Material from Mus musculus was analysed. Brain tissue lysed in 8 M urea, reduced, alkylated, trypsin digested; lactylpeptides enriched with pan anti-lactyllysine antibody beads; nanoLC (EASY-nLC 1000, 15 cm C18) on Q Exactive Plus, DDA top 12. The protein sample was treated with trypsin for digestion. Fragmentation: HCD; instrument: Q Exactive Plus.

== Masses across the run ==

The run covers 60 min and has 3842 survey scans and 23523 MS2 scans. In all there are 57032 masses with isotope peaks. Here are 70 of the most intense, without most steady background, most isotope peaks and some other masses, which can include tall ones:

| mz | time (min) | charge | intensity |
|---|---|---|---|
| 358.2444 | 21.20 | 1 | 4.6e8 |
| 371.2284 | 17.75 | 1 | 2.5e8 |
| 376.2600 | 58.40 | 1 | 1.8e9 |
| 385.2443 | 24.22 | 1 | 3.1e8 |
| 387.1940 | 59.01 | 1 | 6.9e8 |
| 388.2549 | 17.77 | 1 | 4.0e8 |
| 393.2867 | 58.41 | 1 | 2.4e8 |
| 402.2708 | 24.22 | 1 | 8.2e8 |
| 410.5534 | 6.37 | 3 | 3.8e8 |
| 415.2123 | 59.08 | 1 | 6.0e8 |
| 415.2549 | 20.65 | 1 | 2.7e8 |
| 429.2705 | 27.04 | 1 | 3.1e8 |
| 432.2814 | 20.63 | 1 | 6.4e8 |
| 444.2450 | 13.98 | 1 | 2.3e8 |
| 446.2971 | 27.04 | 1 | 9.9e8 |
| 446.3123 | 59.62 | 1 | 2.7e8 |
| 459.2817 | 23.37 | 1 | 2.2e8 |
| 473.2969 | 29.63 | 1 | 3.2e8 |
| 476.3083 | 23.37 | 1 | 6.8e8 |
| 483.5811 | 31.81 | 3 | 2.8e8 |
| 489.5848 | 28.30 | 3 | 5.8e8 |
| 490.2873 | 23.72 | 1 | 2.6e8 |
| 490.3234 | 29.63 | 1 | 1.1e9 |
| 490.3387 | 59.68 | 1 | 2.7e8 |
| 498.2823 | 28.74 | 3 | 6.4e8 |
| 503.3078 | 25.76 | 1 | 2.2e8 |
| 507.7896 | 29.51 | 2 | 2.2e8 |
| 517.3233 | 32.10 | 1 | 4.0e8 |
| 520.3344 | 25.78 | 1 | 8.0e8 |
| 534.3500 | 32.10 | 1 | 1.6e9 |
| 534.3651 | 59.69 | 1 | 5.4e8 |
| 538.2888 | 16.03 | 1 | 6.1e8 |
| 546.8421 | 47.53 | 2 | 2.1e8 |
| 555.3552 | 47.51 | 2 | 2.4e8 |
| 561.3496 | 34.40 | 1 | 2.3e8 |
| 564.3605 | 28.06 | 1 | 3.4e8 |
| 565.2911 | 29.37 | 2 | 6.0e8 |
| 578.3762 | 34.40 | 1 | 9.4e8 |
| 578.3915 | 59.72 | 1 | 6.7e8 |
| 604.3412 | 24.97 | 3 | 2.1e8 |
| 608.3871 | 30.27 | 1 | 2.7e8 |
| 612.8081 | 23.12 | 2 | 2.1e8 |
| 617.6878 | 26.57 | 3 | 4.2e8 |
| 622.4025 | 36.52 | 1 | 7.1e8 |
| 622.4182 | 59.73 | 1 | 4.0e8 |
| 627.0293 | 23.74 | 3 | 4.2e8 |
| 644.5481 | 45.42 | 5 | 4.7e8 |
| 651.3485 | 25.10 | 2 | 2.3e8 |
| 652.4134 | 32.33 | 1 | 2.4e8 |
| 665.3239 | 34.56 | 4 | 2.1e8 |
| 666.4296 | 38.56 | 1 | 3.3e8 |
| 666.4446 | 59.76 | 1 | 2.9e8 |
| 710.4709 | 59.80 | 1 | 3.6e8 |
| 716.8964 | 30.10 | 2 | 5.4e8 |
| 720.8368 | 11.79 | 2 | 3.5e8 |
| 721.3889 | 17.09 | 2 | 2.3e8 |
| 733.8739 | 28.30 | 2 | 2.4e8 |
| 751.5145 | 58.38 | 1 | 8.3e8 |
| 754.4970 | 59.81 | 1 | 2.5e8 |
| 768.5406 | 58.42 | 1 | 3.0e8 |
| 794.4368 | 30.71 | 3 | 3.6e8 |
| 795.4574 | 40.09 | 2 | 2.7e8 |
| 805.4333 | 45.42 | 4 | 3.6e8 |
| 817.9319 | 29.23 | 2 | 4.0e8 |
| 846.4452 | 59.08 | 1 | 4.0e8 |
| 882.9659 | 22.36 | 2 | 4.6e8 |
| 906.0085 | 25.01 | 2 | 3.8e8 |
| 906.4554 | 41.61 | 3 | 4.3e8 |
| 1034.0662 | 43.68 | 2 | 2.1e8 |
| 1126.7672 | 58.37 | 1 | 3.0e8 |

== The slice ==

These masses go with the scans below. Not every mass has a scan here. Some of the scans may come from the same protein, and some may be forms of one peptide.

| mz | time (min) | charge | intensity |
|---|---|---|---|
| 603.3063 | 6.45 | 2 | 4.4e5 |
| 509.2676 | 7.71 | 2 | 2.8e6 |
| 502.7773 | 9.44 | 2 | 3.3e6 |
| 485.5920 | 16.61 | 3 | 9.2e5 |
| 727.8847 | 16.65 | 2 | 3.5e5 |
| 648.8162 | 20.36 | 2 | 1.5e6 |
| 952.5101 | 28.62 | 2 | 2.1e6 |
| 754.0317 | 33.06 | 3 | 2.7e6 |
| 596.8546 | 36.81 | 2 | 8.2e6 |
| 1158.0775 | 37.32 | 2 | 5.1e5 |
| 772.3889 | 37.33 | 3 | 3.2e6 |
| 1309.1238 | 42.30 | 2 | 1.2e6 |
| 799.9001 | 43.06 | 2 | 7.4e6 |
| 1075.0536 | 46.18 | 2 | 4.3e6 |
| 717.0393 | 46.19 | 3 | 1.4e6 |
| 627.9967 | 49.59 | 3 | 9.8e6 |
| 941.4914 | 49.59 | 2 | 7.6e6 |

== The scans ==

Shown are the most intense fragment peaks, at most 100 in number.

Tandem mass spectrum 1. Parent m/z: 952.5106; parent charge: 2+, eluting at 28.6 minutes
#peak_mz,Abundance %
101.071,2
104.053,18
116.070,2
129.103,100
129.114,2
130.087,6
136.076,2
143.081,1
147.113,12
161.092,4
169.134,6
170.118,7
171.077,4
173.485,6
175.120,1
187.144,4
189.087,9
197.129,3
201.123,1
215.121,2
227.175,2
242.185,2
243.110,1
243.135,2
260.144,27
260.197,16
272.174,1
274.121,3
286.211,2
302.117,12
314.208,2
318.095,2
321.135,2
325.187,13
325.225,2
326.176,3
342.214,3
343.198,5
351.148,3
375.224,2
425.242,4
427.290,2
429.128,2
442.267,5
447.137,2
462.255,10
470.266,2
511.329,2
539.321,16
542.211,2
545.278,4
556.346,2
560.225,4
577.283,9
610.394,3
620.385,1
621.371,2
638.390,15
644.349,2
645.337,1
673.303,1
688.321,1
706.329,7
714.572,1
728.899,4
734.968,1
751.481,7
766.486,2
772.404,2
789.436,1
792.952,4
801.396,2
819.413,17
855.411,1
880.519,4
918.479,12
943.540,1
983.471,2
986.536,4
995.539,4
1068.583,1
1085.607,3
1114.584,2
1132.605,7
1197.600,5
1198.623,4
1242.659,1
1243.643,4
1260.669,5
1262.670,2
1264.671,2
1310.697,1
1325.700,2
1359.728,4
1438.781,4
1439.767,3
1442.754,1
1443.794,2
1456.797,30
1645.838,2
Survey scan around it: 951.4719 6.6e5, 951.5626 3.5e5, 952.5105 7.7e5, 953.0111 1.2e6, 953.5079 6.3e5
Peptide candidates:
  STMKPVQK(+86.04)VLEDSDLK | 90%
From: Endoplasmic reticulum chaperone BiP (Hspa5, P20029)
Interpreted peaks:
101.071,imm Q
104.053,imm M
129.103,y1-H2O
130.087,y1-NH3
147.113,y1
161.092,a2
169.134,int. PV-CO
171.077,b2-H2O
189.087,b2
197.129,int. PV
242.185,y2-H2O
243.135,int. LE
260.144,int. MK
260.197,y2
286.211,int. K(+86.04)V-CO
302.117,b3-H2O
314.208,int. K(+86.04)V
318.095,int. DSD
325.187,int. PVQ
325.225,int. KPV
343.198,int. QK(+86.04)
375.224,y3
427.290,int. K(+86.04)VL
442.267,int. VQK(+86.04)
447.137,int. EDSD
462.255,y4
539.321,int. PVQK(+86.04)
545.278,b5
577.283,y5
638.390,int. PVQK(+86.04)V
644.349,b6
688.321,y6-H2O
706.329,y6
728.899,y12++
772.404,b7
792.952,y13++
801.396,y7-H2O
819.413,y7
918.479,y8
986.536,b8
1068.583,b9-NH3
1085.607,b9
1114.584,y9-H2O
1132.605,y9
1242.659,y10-H2O
1243.643,y10-NH3
1260.669,y10
1310.697,b11-NH3
1359.728,y11
1438.781,y12-H2O
1439.767,y12-NH3
1442.754,b12
1456.797,y12

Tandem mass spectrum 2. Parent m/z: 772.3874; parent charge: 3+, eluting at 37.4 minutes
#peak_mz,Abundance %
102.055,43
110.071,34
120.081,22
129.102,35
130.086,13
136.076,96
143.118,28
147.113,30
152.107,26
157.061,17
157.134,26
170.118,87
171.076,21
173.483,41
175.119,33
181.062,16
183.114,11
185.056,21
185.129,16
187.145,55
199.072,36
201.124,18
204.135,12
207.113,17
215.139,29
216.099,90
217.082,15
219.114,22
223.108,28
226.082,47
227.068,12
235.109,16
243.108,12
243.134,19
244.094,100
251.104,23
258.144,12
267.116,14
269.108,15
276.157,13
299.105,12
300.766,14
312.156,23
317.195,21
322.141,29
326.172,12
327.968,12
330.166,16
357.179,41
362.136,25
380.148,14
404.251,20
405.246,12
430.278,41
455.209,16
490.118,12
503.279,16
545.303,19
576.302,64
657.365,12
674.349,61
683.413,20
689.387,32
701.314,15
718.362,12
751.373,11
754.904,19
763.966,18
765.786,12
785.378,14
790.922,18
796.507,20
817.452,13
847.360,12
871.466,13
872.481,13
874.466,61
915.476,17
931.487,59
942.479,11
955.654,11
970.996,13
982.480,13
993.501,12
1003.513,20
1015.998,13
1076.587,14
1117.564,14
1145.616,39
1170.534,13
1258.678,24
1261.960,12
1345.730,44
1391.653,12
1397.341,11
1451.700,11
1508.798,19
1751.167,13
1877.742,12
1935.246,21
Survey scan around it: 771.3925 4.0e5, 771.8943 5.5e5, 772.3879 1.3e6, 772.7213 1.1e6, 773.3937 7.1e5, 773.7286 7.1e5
Peptide candidates:
  NELESYAYSLK(+86.04)NQIGDKEK | 90%
From: Endoplasmic reticulum chaperone BiP (Hspa5, P20029)
Interpreted peaks:
102.055,imm E
129.102,y1-H2O
130.086,y1-NH3
136.076,imm Y
147.113,y1
216.099,a2
226.082,b2-H2O
227.068,b2-NH3
244.094,b2
258.144,y2-H2O
276.157,y2
312.156,int. LES-H2O
322.141,int. SYA
330.166,int. LES
357.179,b3
362.136,int. ESY-H2O
380.148,int. ESY
404.251,y3
576.302,y5
689.387,y6
754.904,y12++
817.452,y7
915.476,y15++
931.487,y8
970.996,y16-H2O++
1145.616,y9
1170.534,b10
1345.730,y11
1508.798,y12

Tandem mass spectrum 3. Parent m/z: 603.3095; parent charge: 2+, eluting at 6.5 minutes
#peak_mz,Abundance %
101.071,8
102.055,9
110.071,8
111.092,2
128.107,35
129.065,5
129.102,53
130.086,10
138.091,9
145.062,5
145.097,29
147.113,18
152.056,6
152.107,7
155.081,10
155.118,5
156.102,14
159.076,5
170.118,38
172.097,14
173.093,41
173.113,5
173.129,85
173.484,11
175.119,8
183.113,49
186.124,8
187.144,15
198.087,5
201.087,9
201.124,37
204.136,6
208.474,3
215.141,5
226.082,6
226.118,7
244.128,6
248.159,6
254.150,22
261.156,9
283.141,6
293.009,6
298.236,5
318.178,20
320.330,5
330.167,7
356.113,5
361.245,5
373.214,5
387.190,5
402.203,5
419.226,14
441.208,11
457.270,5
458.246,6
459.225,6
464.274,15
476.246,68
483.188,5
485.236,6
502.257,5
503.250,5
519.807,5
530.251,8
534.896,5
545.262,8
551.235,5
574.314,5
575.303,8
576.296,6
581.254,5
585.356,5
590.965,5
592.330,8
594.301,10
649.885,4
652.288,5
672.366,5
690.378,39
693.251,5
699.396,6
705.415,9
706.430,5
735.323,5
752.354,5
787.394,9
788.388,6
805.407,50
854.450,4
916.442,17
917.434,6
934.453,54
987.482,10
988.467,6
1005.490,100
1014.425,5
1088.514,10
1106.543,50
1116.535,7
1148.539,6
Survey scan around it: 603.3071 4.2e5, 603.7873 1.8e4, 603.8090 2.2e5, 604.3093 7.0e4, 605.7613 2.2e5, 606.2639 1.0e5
Peptide candidates:
  VTAEDK(+86.04)GTGNK | 90%
From: Endoplasmic reticulum chaperone BiP (Hspa5, P20029)
Interpreted peaks:
102.055,imm E
129.102,y1-H2O
130.086,y1-NH3
145.097,int. TA-CO
147.113,y1
155.081,int. TA-H2O
159.076,int. GT
173.093,int. TA
173.129,a2
183.113,b2-H2O
201.087,int. AE
201.124,b2
244.128,y2-NH3
254.150,b3-H2O
261.156,y2
318.178,y3
330.167,int. DK(+86.04)
387.190,int. DK(+86.04)G
402.203,y4-NH3
419.226,y4
459.225,y5-NH3
476.246,y5
503.250,y9++
530.251,b10++
545.262,y10-NH3++
594.301,parent-H2O++
672.366,y6-H2O
690.378,y6
787.394,b7
788.388,y7-NH3
805.407,y7
916.442,y8-H2O
917.434,y8-NH3
934.453,y8
987.482,y9-H2O
988.467,y9-NH3
1005.490,y9
1088.514,y10-H2O
1106.543,y10

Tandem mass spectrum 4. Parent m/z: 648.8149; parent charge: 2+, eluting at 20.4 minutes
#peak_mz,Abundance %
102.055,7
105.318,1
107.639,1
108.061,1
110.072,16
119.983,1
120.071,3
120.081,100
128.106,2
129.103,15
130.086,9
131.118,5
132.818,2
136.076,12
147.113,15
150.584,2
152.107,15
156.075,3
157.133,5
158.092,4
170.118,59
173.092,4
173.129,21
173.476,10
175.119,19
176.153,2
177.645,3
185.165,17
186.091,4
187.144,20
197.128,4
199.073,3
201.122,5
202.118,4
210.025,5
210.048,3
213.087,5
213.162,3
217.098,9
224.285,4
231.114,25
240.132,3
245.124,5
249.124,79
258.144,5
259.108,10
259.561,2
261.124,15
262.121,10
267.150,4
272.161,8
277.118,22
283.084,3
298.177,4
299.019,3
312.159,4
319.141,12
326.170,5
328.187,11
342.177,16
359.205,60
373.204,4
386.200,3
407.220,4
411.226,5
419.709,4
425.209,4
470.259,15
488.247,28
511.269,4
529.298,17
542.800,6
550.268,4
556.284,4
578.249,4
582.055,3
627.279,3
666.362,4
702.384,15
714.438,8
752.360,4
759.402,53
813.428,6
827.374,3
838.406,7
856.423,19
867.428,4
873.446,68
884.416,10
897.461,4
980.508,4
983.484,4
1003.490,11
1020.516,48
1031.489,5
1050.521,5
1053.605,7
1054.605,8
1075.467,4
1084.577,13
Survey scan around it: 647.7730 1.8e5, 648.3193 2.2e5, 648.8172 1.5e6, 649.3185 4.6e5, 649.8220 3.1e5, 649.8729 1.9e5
Peptide candidates:
  EFFNGK(+86.04)EPSR | 90%
From: Endoplasmic reticulum chaperone BiP (Hspa5, P20029)
Interpreted peaks:
102.055,a1
120.081,imm F
158.092,y1-NH3
175.119,y1
245.124,y2-NH3
249.124,a2
259.108,b2-H2O
262.121,int. FN
272.161,int. GK(+86.04)
277.118,b2
319.141,int. FNG
342.177,y3-NH3
359.205,y3
488.247,y4
702.384,y5
759.402,y6
856.423,y7-NH3
873.446,y7
1003.490,y8-NH3
1020.516,y8

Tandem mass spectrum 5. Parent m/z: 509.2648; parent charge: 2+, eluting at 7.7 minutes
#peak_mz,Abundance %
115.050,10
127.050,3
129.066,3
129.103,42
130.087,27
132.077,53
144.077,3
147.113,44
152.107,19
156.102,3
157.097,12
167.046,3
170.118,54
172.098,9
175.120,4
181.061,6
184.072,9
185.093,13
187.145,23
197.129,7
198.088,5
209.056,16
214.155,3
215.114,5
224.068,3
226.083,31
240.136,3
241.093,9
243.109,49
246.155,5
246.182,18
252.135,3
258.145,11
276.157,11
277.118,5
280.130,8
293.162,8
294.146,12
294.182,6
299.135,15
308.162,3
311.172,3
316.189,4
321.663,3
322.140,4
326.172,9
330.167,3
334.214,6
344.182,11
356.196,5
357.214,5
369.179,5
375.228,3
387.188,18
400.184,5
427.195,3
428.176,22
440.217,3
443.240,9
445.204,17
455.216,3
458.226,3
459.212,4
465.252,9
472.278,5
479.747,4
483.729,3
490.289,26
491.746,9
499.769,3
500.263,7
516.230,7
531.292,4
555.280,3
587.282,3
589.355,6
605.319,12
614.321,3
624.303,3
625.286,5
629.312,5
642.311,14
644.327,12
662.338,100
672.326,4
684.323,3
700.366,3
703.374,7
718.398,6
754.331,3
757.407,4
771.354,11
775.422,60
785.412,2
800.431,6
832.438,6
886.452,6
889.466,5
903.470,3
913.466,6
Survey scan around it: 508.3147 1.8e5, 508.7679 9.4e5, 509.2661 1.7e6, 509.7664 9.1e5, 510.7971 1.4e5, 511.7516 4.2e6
Peptide candidates:
  NQIGDK(+86.04)EK | 90%
From: Endoplasmic reticulum chaperone BiP (Hspa5, P20029)
Interpreted peaks:
129.103,y1-H2O
130.087,y1-NH3
147.113,y1
215.114,a2
226.083,b2-NH3
243.109,b2
258.145,y2-H2O
276.157,y2
356.196,b3
387.188,int. GDK(+86.04)
443.240,y7-H2O++
459.212,int. DK(+86.04)E
472.278,y3-H2O
490.289,y3
500.263,parent-H2O++
516.230,int. GDK(+86.04)E
605.319,y4
644.327,y5-H2O
662.338,y5
757.407,y6-H2O
775.422,y6
886.452,y7-NH3

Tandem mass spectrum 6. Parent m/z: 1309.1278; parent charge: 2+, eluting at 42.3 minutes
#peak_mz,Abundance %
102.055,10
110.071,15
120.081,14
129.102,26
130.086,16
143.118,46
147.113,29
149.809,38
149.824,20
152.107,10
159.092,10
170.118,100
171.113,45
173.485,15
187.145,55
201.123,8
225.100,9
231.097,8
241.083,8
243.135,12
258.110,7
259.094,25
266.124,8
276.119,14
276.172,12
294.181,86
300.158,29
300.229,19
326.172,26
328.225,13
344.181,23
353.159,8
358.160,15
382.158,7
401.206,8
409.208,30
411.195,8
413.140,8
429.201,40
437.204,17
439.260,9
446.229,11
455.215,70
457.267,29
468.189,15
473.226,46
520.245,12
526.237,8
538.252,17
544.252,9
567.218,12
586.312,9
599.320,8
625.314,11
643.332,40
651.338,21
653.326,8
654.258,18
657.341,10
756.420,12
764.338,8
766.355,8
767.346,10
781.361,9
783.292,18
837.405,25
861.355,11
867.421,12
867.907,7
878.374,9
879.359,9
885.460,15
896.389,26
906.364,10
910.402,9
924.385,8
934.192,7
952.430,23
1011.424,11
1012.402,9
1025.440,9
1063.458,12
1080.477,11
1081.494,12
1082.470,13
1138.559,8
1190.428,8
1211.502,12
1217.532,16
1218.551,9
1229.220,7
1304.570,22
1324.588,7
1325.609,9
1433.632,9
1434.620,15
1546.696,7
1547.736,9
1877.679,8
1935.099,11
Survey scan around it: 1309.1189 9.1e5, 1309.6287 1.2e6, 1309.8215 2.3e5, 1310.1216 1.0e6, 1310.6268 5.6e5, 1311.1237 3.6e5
Peptide candidates:
  AVEEK(+86.04)IEWLESHQDADIEDFK | 90%
From: Endoplasmic reticulum chaperone BiP (Hspa5, P20029)
Interpreted peaks:
102.055,imm E
110.071,imm H
120.081,imm F
129.102,y1-H2O
130.086,y1-NH3
143.118,a2
147.113,y1
159.092,imm W
171.113,b2
276.172,y2-H2O
294.181,y2
300.158,b3
353.159,int. SHQ
358.160,int. VEE
401.206,a4
409.208,y3
411.195,b4-H2O
429.201,b4
439.260,int. EK(+86.04)I-H2O
455.215,int. EEK(+86.04)-H2O
457.267,int. EK(+86.04)I
468.189,int. SHQD
473.226,int. EEK(+86.04)
520.245,y4-H2O
538.252,y4
586.312,int. EEK(+86.04)I
625.314,b5-H2O
643.332,b5
651.338,y5
657.341,b10++
756.420,b6
766.355,y6
837.405,y7
885.460,b7
952.430,y8
1063.458,y9-NH3
1080.477,y9
1217.532,y10
1304.570,y11
1433.632,y12
1546.696,y13

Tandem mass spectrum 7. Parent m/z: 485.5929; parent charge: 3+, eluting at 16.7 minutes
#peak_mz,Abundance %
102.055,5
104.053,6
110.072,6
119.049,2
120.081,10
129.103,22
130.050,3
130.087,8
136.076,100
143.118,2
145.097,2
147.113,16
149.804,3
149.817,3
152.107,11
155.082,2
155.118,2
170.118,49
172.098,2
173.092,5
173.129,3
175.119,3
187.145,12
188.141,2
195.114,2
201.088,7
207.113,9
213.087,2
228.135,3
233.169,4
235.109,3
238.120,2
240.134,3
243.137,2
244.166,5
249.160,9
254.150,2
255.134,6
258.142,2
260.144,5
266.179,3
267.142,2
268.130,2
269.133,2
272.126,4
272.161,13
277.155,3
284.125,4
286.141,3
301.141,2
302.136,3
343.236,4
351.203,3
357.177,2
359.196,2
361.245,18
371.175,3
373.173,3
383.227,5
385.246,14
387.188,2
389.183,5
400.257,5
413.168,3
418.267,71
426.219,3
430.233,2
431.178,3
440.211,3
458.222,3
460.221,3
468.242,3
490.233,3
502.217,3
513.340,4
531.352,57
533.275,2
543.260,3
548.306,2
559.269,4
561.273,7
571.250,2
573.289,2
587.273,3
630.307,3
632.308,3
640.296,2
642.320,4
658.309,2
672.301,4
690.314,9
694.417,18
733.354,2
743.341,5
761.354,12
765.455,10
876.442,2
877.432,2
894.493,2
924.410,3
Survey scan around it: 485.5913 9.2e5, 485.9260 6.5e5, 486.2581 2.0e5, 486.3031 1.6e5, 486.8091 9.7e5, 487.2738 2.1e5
Peptide candidates:
  MKETAEAYLGK(+86.04)K | 90%
From: Endoplasmic reticulum chaperone BiP (Hspa5, P20029)
Interpreted peaks:
102.055,imm E
104.053,imm M
129.103,y1-H2O
130.087,y1-NH3
136.076,imm Y
145.097,int. TA-CO
147.113,y1
155.082,int. TA-H2O
173.092,int. TA
201.088,int. AE
207.113,int. AY-CO
235.109,int. AY
244.166,int. GK(+86.04)-CO
249.160,int. YL-CO
260.144,b2
266.179,y4++
272.126,int. AEA
272.161,int. GK(+86.04)
277.155,int. YL
284.125,int. ETA-H2O
302.136,int. ETA
343.236,y2-H2O
359.196,int. KET
361.245,y2
371.175,b3-H2O
373.173,int. TAEA
383.227,y6++
385.246,int. LGK(+86.04)
389.183,b3
400.257,y3-H2O
418.267,y3
430.233,int. KETA
431.178,int. ETAE
490.233,b4
513.340,y4-H2O
531.352,y4
533.275,a5
543.260,b5-H2O
548.306,int. YLGK(+86.04)
561.273,b5
672.301,b6-H2O
690.314,b6
694.417,y5
733.354,a7
743.341,b7-H2O
761.354,b7
765.455,y6
894.493,y7
924.410,b8

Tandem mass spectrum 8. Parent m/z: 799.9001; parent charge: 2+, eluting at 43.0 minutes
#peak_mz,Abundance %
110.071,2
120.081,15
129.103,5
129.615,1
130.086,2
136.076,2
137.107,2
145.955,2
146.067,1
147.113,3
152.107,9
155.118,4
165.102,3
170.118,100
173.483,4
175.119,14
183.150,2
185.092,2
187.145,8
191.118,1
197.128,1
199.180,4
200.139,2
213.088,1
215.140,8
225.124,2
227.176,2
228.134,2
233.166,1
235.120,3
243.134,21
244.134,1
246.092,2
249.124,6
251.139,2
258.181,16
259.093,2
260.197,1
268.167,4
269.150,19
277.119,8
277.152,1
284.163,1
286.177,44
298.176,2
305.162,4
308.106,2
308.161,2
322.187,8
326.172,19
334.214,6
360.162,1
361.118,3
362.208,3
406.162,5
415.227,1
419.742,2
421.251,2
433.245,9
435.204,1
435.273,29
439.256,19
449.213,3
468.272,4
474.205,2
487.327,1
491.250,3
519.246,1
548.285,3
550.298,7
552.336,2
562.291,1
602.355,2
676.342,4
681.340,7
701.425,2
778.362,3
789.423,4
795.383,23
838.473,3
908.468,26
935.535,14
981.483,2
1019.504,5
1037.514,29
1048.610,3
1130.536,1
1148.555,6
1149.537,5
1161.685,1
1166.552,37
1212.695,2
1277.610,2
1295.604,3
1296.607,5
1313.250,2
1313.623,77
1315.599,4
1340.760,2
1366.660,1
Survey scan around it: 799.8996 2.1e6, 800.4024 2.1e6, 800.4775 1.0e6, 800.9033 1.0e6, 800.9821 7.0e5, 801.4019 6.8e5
Peptide candidates:
  AK(+86.04)FEELNMDLFR | 90%
From: Endoplasmic reticulum chaperone BiP (Hspa5, P20029)
Interpreted peaks:
120.081,imm F
175.119,y1
200.139,int. LN-CO
215.140,int. EL-CO
225.124,int. EL-H2O
228.134,int. LN
243.134,int. EL
246.092,int. NM
249.124,int. FE-CO
258.181,a2
259.093,int. EE
268.167,b2-H2O
269.150,b2-NH3
277.119,int. FE
286.177,b2
305.162,y2-NH3
322.187,y2
334.214,int. K(+86.04)F-CO
360.162,int. MDL
361.118,int. NMD
362.208,int. K(+86.04)F
406.162,int. FEE
433.245,b3
435.273,y3
474.205,int. LNMD
491.250,int. K(+86.04)FE
519.246,int. FEEL
550.298,y4
562.291,b4
681.340,y5
778.362,y6-NH3
795.383,y6
908.468,y7
1019.504,y8-H2O
1037.514,y8
1166.552,y9
1277.610,b10
1295.604,y10-H2O
1296.607,y10-NH3
1313.623,y10

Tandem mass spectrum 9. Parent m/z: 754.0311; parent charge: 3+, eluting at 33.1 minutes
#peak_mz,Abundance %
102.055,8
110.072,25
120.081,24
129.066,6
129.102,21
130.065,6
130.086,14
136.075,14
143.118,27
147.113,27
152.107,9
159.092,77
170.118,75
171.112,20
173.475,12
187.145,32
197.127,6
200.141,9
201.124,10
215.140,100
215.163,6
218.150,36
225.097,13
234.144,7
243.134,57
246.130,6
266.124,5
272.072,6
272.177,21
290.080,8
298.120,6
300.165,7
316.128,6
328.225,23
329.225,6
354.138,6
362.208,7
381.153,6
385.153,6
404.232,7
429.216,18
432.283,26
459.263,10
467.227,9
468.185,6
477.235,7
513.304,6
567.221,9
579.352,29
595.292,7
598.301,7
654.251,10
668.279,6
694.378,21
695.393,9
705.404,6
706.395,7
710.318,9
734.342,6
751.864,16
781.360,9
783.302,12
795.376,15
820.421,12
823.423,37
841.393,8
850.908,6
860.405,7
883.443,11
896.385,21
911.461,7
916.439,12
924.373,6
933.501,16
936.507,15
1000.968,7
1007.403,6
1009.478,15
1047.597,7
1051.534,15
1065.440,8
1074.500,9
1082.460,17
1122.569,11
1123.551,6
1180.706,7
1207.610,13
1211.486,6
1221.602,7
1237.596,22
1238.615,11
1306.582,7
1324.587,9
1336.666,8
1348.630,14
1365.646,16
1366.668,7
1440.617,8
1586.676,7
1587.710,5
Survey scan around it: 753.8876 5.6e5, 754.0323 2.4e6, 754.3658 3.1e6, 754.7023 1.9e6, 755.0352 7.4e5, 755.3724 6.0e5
Peptide candidates:
  IEWLESHQDADIEDFK(+86.04)AK | 90%
From: Endoplasmic reticulum chaperone BiP (Hspa5, P20029)
Interpreted peaks:
102.055,imm E
110.072,imm H
120.081,imm F
129.102,y1-H2O
130.086,y1-NH3
147.113,y1
159.092,imm W
200.141,y2-H2O
201.124,y2-NH3
215.140,a2
218.150,y2
225.097,int. SH
243.134,b2
266.124,int. HQ
298.120,int. EW-H2O
316.128,int. EW
362.208,int. FK(+86.04)
381.153,int. HQD
429.216,b3
432.283,y3
467.227,int. LESH
468.185,int. SHQD
477.235,int. DFK(+86.04)
579.352,y4
694.378,y5
751.864,y12++
795.376,y13++
823.423,y6
916.439,y15++
936.507,y7
1000.968,y16-NH3++
1009.478,y16++
1051.534,y8
1122.569,y9
1237.596,y10
1306.582,b11-H2O
1324.587,b11
1348.630,y11-NH3
1365.646,y11

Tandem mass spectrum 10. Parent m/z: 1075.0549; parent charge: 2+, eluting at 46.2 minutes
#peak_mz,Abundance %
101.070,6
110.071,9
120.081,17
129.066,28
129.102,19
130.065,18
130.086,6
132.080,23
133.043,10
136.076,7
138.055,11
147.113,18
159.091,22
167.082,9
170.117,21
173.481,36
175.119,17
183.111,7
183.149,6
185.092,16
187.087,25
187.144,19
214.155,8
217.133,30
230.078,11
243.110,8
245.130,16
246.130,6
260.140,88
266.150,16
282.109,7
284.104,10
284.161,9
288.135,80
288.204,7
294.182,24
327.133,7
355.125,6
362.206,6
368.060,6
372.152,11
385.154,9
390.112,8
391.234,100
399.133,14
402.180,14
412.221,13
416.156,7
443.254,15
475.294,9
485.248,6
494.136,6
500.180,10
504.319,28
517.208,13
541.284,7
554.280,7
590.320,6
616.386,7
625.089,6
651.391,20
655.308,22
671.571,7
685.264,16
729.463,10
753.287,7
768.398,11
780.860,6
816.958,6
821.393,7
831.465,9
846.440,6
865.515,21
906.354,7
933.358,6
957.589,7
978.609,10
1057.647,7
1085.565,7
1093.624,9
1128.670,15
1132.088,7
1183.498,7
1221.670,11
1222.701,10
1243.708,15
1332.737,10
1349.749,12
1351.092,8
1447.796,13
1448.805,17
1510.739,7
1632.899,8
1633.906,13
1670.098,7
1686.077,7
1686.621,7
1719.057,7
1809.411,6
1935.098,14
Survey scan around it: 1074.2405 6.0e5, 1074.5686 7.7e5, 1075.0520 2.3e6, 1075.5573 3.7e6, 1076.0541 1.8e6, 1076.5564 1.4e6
Peptide candidates:
  TWNDPSVQQDIK(+86.04)FLPFK | 90%
From: Endoplasmic reticulum chaperone BiP (Hspa5, P20029)
Interpreted peaks:
101.070,imm Q
120.081,imm F
129.102,y1-H2O
130.086,y1-NH3
147.113,y1
159.091,imm W
260.140,a2
266.150,int. PSV-H2O
284.161,int. PSV
288.135,b2
294.182,y2
327.133,int. NDP
372.152,int. QQD
385.154,b3-NH3
391.234,y3
402.180,b3
412.221,int. PSVQ
416.156,int. WND
443.254,int. DIK(+86.04)
475.294,int. IK(+86.04)F
500.180,b4-NH3
504.319,y4
517.208,b4
590.320,int. DIK(+86.04)F
651.391,y5
655.308,int. PSVQQD
816.958,y13++
865.515,y6
978.609,y7
1093.624,y8
1221.670,y9
1332.737,y10-NH3
1349.749,y10
1448.805,y11
1632.899,y13
1633.906,y13 isotope

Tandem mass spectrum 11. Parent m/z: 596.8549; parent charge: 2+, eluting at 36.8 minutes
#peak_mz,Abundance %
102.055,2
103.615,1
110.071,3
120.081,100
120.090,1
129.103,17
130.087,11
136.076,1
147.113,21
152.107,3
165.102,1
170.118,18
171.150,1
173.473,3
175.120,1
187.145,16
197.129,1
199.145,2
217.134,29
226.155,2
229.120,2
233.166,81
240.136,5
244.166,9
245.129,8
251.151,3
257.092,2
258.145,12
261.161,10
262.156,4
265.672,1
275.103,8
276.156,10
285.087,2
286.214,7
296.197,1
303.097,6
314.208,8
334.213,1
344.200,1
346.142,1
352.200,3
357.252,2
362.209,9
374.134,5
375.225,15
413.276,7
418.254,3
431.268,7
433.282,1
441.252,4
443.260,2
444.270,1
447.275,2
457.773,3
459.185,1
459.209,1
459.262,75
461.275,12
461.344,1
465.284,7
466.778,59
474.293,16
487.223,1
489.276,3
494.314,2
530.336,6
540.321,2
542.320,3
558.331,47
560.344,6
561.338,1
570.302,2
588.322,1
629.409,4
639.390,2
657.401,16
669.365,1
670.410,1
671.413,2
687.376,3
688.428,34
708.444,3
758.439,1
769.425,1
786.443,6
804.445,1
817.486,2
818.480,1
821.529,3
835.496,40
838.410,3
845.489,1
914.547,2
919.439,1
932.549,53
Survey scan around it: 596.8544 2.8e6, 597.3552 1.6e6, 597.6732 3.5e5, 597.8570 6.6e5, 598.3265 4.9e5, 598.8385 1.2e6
Peptide candidates:
  FLPFK(+86.04)VVEK | 90%
From: Endoplasmic reticulum chaperone BiP (Hspa5, P20029)
Interpreted peaks:
102.055,imm E
120.081,imm F
129.103,y1-H2O
130.087,y1-NH3
147.113,y1
171.150,int. VV-CO
199.145,int. VV
217.134,int. PF-CO
229.120,int. VE
233.166,a2
245.129,int. PF
258.145,y2-H2O
261.161,b2
276.156,y2
286.214,int. K(+86.04)V-CO
314.208,int. K(+86.04)V
334.213,int. FK(+86.04)-CO
362.209,int. FK(+86.04)
375.225,y3
413.276,int. K(+86.04)VV
418.254,y6++
457.773,y7-H2O++
459.262,int. PFK(+86.04)
461.275,int. FK(+86.04)V
466.778,y7++
474.293,y4
542.320,int. K(+86.04)VVE
558.331,int. PFK(+86.04)V
560.344,int. FK(+86.04)VV
657.401,int. PFK(+86.04)VV
670.410,y5-H2O
688.428,y5
786.443,int. PFK(+86.04)VVE
817.486,y6-H2O
818.480,b6
835.496,y6
932.549,y7

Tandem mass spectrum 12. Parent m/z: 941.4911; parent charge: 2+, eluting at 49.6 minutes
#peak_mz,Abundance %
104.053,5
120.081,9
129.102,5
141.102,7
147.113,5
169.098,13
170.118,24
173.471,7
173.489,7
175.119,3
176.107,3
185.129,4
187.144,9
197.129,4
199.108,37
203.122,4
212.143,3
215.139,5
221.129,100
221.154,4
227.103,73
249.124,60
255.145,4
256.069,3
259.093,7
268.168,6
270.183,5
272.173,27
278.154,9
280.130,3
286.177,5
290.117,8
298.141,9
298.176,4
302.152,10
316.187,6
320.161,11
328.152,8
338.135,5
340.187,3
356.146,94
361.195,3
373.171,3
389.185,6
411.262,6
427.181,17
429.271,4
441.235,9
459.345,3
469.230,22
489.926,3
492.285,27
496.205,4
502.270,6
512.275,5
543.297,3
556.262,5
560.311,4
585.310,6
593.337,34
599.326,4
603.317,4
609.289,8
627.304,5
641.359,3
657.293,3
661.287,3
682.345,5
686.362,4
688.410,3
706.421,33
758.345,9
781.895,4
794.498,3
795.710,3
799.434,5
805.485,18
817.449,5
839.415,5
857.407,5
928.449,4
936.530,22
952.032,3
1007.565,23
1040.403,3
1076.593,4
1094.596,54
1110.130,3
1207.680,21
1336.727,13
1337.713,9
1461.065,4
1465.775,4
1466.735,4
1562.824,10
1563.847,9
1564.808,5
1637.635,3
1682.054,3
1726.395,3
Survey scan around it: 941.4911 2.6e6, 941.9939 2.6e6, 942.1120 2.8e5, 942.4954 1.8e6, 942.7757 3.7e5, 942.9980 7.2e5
Peptide candidates:
  TFAPEEISAMVLTK(+86.04)MK | 90%
From: Endoplasmic reticulum chaperone BiP (Hspa5, P20029)
Interpreted peaks:
104.053,imm M
120.081,imm F
129.102,y1-H2O
141.102,int. AP-CO
147.113,y1
169.098,int. AP
187.144,int. LT-CO
197.129,int. LT-H2O
199.108,int. PE-CO
215.139,int. LT
221.129,a2
227.103,int. PE
249.124,b2
259.093,int. EE
278.154,y2
280.130,int. APE-H2O
290.117,int. SAM
298.141,int. APE
298.176,int. TK(+86.04)-H2O
302.152,b3-H2O
316.187,int. TK(+86.04)
320.161,b3
338.135,int. PEE-H2O
356.146,int. PEE
389.185,int. SAMV
411.262,int. LTK(+86.04)-H2O
427.181,int. APEE
429.271,int. LTK(+86.04)
469.230,int. PEEI
492.285,y3
556.262,int. PEEIS
560.311,int. LTK(+86.04)M
593.337,y4
627.304,int. PEEISA
657.293,b6-H2O
688.410,y5-H2O
706.421,y5
805.485,y6
857.407,b8-H2O
928.449,b9-H2O
936.530,y7
1007.565,y8
1076.593,y9-H2O
1094.596,y9
1207.680,y10
1336.727,y11
1465.775,y12
1562.824,y13

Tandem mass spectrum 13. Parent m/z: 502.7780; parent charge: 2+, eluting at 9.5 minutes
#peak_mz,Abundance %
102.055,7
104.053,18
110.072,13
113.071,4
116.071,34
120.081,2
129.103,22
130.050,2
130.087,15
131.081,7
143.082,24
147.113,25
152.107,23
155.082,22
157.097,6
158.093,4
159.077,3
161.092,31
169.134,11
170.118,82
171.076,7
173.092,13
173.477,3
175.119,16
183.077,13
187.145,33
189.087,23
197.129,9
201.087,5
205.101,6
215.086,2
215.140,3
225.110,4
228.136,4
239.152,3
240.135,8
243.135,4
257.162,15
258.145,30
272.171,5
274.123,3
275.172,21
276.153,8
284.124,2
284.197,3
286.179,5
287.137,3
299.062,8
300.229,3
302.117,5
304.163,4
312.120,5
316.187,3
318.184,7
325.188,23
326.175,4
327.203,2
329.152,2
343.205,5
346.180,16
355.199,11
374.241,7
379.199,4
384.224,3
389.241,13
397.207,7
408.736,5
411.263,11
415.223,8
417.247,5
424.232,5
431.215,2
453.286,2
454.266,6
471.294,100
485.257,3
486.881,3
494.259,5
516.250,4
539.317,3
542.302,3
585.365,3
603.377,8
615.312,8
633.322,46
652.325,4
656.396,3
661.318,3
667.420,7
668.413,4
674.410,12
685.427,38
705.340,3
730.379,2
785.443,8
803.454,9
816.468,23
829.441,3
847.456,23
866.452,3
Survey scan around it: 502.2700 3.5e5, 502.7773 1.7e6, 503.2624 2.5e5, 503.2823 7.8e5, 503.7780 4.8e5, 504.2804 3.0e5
Peptide candidates:
  STMK(+86.04)PVQK | 90%
From: Endoplasmic reticulum chaperone BiP (Hspa5, P20029)
Interpreted peaks:
104.053,imm M
129.103,y1-H2O
130.087,y1-NH3
147.113,y1
161.092,a2
171.076,b2-H2O
189.087,b2
257.162,y2-H2O
258.145,y2-NH3
275.172,y2
302.117,b3-H2O
325.188,int. PVQ
374.241,y3
408.736,y6++
411.263,int. K(+86.04)PV
453.286,y4-H2O
454.266,y4-NH3
471.294,y4
494.259,parent-NH3++
516.250,b4-H2O
539.317,int. K(+86.04)PVQ
542.302,int. MK(+86.04)PV
685.427,y5
730.379,b6
816.468,y6

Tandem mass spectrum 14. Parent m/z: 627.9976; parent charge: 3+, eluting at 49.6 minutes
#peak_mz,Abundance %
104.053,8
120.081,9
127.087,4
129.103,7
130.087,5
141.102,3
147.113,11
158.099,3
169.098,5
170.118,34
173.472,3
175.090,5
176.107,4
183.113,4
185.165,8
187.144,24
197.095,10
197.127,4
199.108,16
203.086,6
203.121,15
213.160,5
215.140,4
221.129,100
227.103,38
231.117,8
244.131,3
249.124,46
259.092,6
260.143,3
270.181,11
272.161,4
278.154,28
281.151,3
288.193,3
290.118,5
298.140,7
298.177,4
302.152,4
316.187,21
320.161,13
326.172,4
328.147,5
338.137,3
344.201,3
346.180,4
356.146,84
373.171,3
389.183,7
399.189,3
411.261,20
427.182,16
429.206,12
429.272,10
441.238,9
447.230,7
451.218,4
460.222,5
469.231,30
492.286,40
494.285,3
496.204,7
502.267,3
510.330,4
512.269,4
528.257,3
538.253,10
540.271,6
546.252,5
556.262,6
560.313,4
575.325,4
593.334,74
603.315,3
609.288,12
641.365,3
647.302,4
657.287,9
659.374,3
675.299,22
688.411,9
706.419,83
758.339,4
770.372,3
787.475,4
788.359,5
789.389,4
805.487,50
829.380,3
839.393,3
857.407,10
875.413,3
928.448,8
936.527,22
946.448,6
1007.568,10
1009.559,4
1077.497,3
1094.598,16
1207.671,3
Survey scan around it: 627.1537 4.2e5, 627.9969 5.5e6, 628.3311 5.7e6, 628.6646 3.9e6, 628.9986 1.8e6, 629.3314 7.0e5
Same neutral mass as scan 12, at another charge and at about the same time. Recurring here: scan 12's y3, y4, y5, y6, y7, y8, y9 and y10.
Peptide candidates:
  TFAPEEISAMVLTK(+86.04)MK | 90%
From: Endoplasmic reticulum chaperone BiP (Hspa5, P20029)
Interpreted peaks:
104.053,imm M
120.081,imm F
129.103,y1-H2O
130.087,y1-NH3
141.102,int. AP-CO
147.113,y1
169.098,int. AP
175.090,int. AM-CO
185.165,int. VL-CO
187.144,int. LT-CO
197.127,int. LT-H2O
199.108,int. PE-CO
203.086,int. AM
203.121,int. MV-CO
213.160,int. VL
215.140,int. LT
221.129,a2
227.103,int. PE
231.117,int. MV
249.124,b2
259.092,int. EE
260.143,y2-H2O
272.161,int. ISA
278.154,y2
288.193,int. TK(+86.04)-CO
290.118,int. SAM
298.140,int. APE
298.177,int. TK(+86.04)-H2O
302.152,b3-H2O
316.187,int. TK(+86.04)
320.161,b3
338.137,int. PEE-H2O
344.201,int. MVL
346.180,int. K(+86.04)M
356.146,int. PEE
389.183,int. SAMV
411.261,int. LTK(+86.04)-H2O
427.182,int. APEE
429.272,int. LTK(+86.04)
447.230,int. TK(+86.04)M
469.231,int. PEEI
492.286,y3
546.252,b5
556.262,int. PEEIS
560.313,int. LTK(+86.04)M
575.325,y4-H2O
593.334,y4
647.302,a6
657.287,b6-H2O
675.299,b6
688.411,y5-H2O
706.419,y5
770.372,b7-H2O
787.475,y6-H2O
805.487,y6
857.407,b8-H2O
875.413,b8
928.448,b9-H2O
936.527,y7
946.448,b9
1007.568,y8
1077.497,b10
1094.598,y9
1207.671,y10

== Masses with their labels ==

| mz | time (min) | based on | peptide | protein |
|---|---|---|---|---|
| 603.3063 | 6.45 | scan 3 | VTAEDK(+86.04)GTGNK | Hspa5 |
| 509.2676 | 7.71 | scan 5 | NQIGDK(+86.04)EK | Hspa5 |
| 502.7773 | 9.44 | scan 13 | STMK(+86.04)PVQK | Hspa5 |
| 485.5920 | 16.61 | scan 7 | MKETAEAYLGK(+86.04)K | Hspa5 |
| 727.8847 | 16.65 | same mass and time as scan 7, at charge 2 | MKETAEAYLGK(+86.04)K | Hspa5 |
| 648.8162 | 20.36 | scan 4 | EFFNGK(+86.04)EPSR | Hspa5 |
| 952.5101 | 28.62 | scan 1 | STMKPVQK(+86.04)VLEDSDLK | Hspa5 |
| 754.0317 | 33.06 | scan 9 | IEWLESHQDADIEDFK(+86.04)AK | Hspa5 |
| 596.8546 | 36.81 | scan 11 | FLPFK(+86.04)VVEK | Hspa5 |
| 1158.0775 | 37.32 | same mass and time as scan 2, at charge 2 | NELESYAYSLK(+86.04)NQIGDKEK | Hspa5 |
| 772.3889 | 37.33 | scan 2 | NELESYAYSLK(+86.04)NQIGDKEK | Hspa5 |
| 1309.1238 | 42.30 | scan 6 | AVEEK(+86.04)IEWLESHQDADIEDFK | Hspa5 |
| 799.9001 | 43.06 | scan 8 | AK(+86.04)FEELNMDLFR | Hspa5 |
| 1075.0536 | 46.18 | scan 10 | TWNDPSVQQDIK(+86.04)FLPFK | Hspa5 |
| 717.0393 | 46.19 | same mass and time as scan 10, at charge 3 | TWNDPSVQQDIK(+86.04)FLPFK | Hspa5 |
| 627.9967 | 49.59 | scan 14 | TFAPEEISAMVLTK(+86.04)MK | Hspa5 |
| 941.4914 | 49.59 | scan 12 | TFAPEEISAMVLTK(+86.04)MK | Hspa5 |

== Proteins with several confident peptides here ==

- Scans 1, 2, 3, 4, 5, 6, 7, 8, 9, 10, 11, 12, 13 and 14: 13 peptides of Endoplasmic reticulum chaperone BiP (Hspa5, P20029). These scans cover residues 103-123, 140-165, 326-353, 378-387, 512-522, 564-582 and 598-620 of its 655 residues.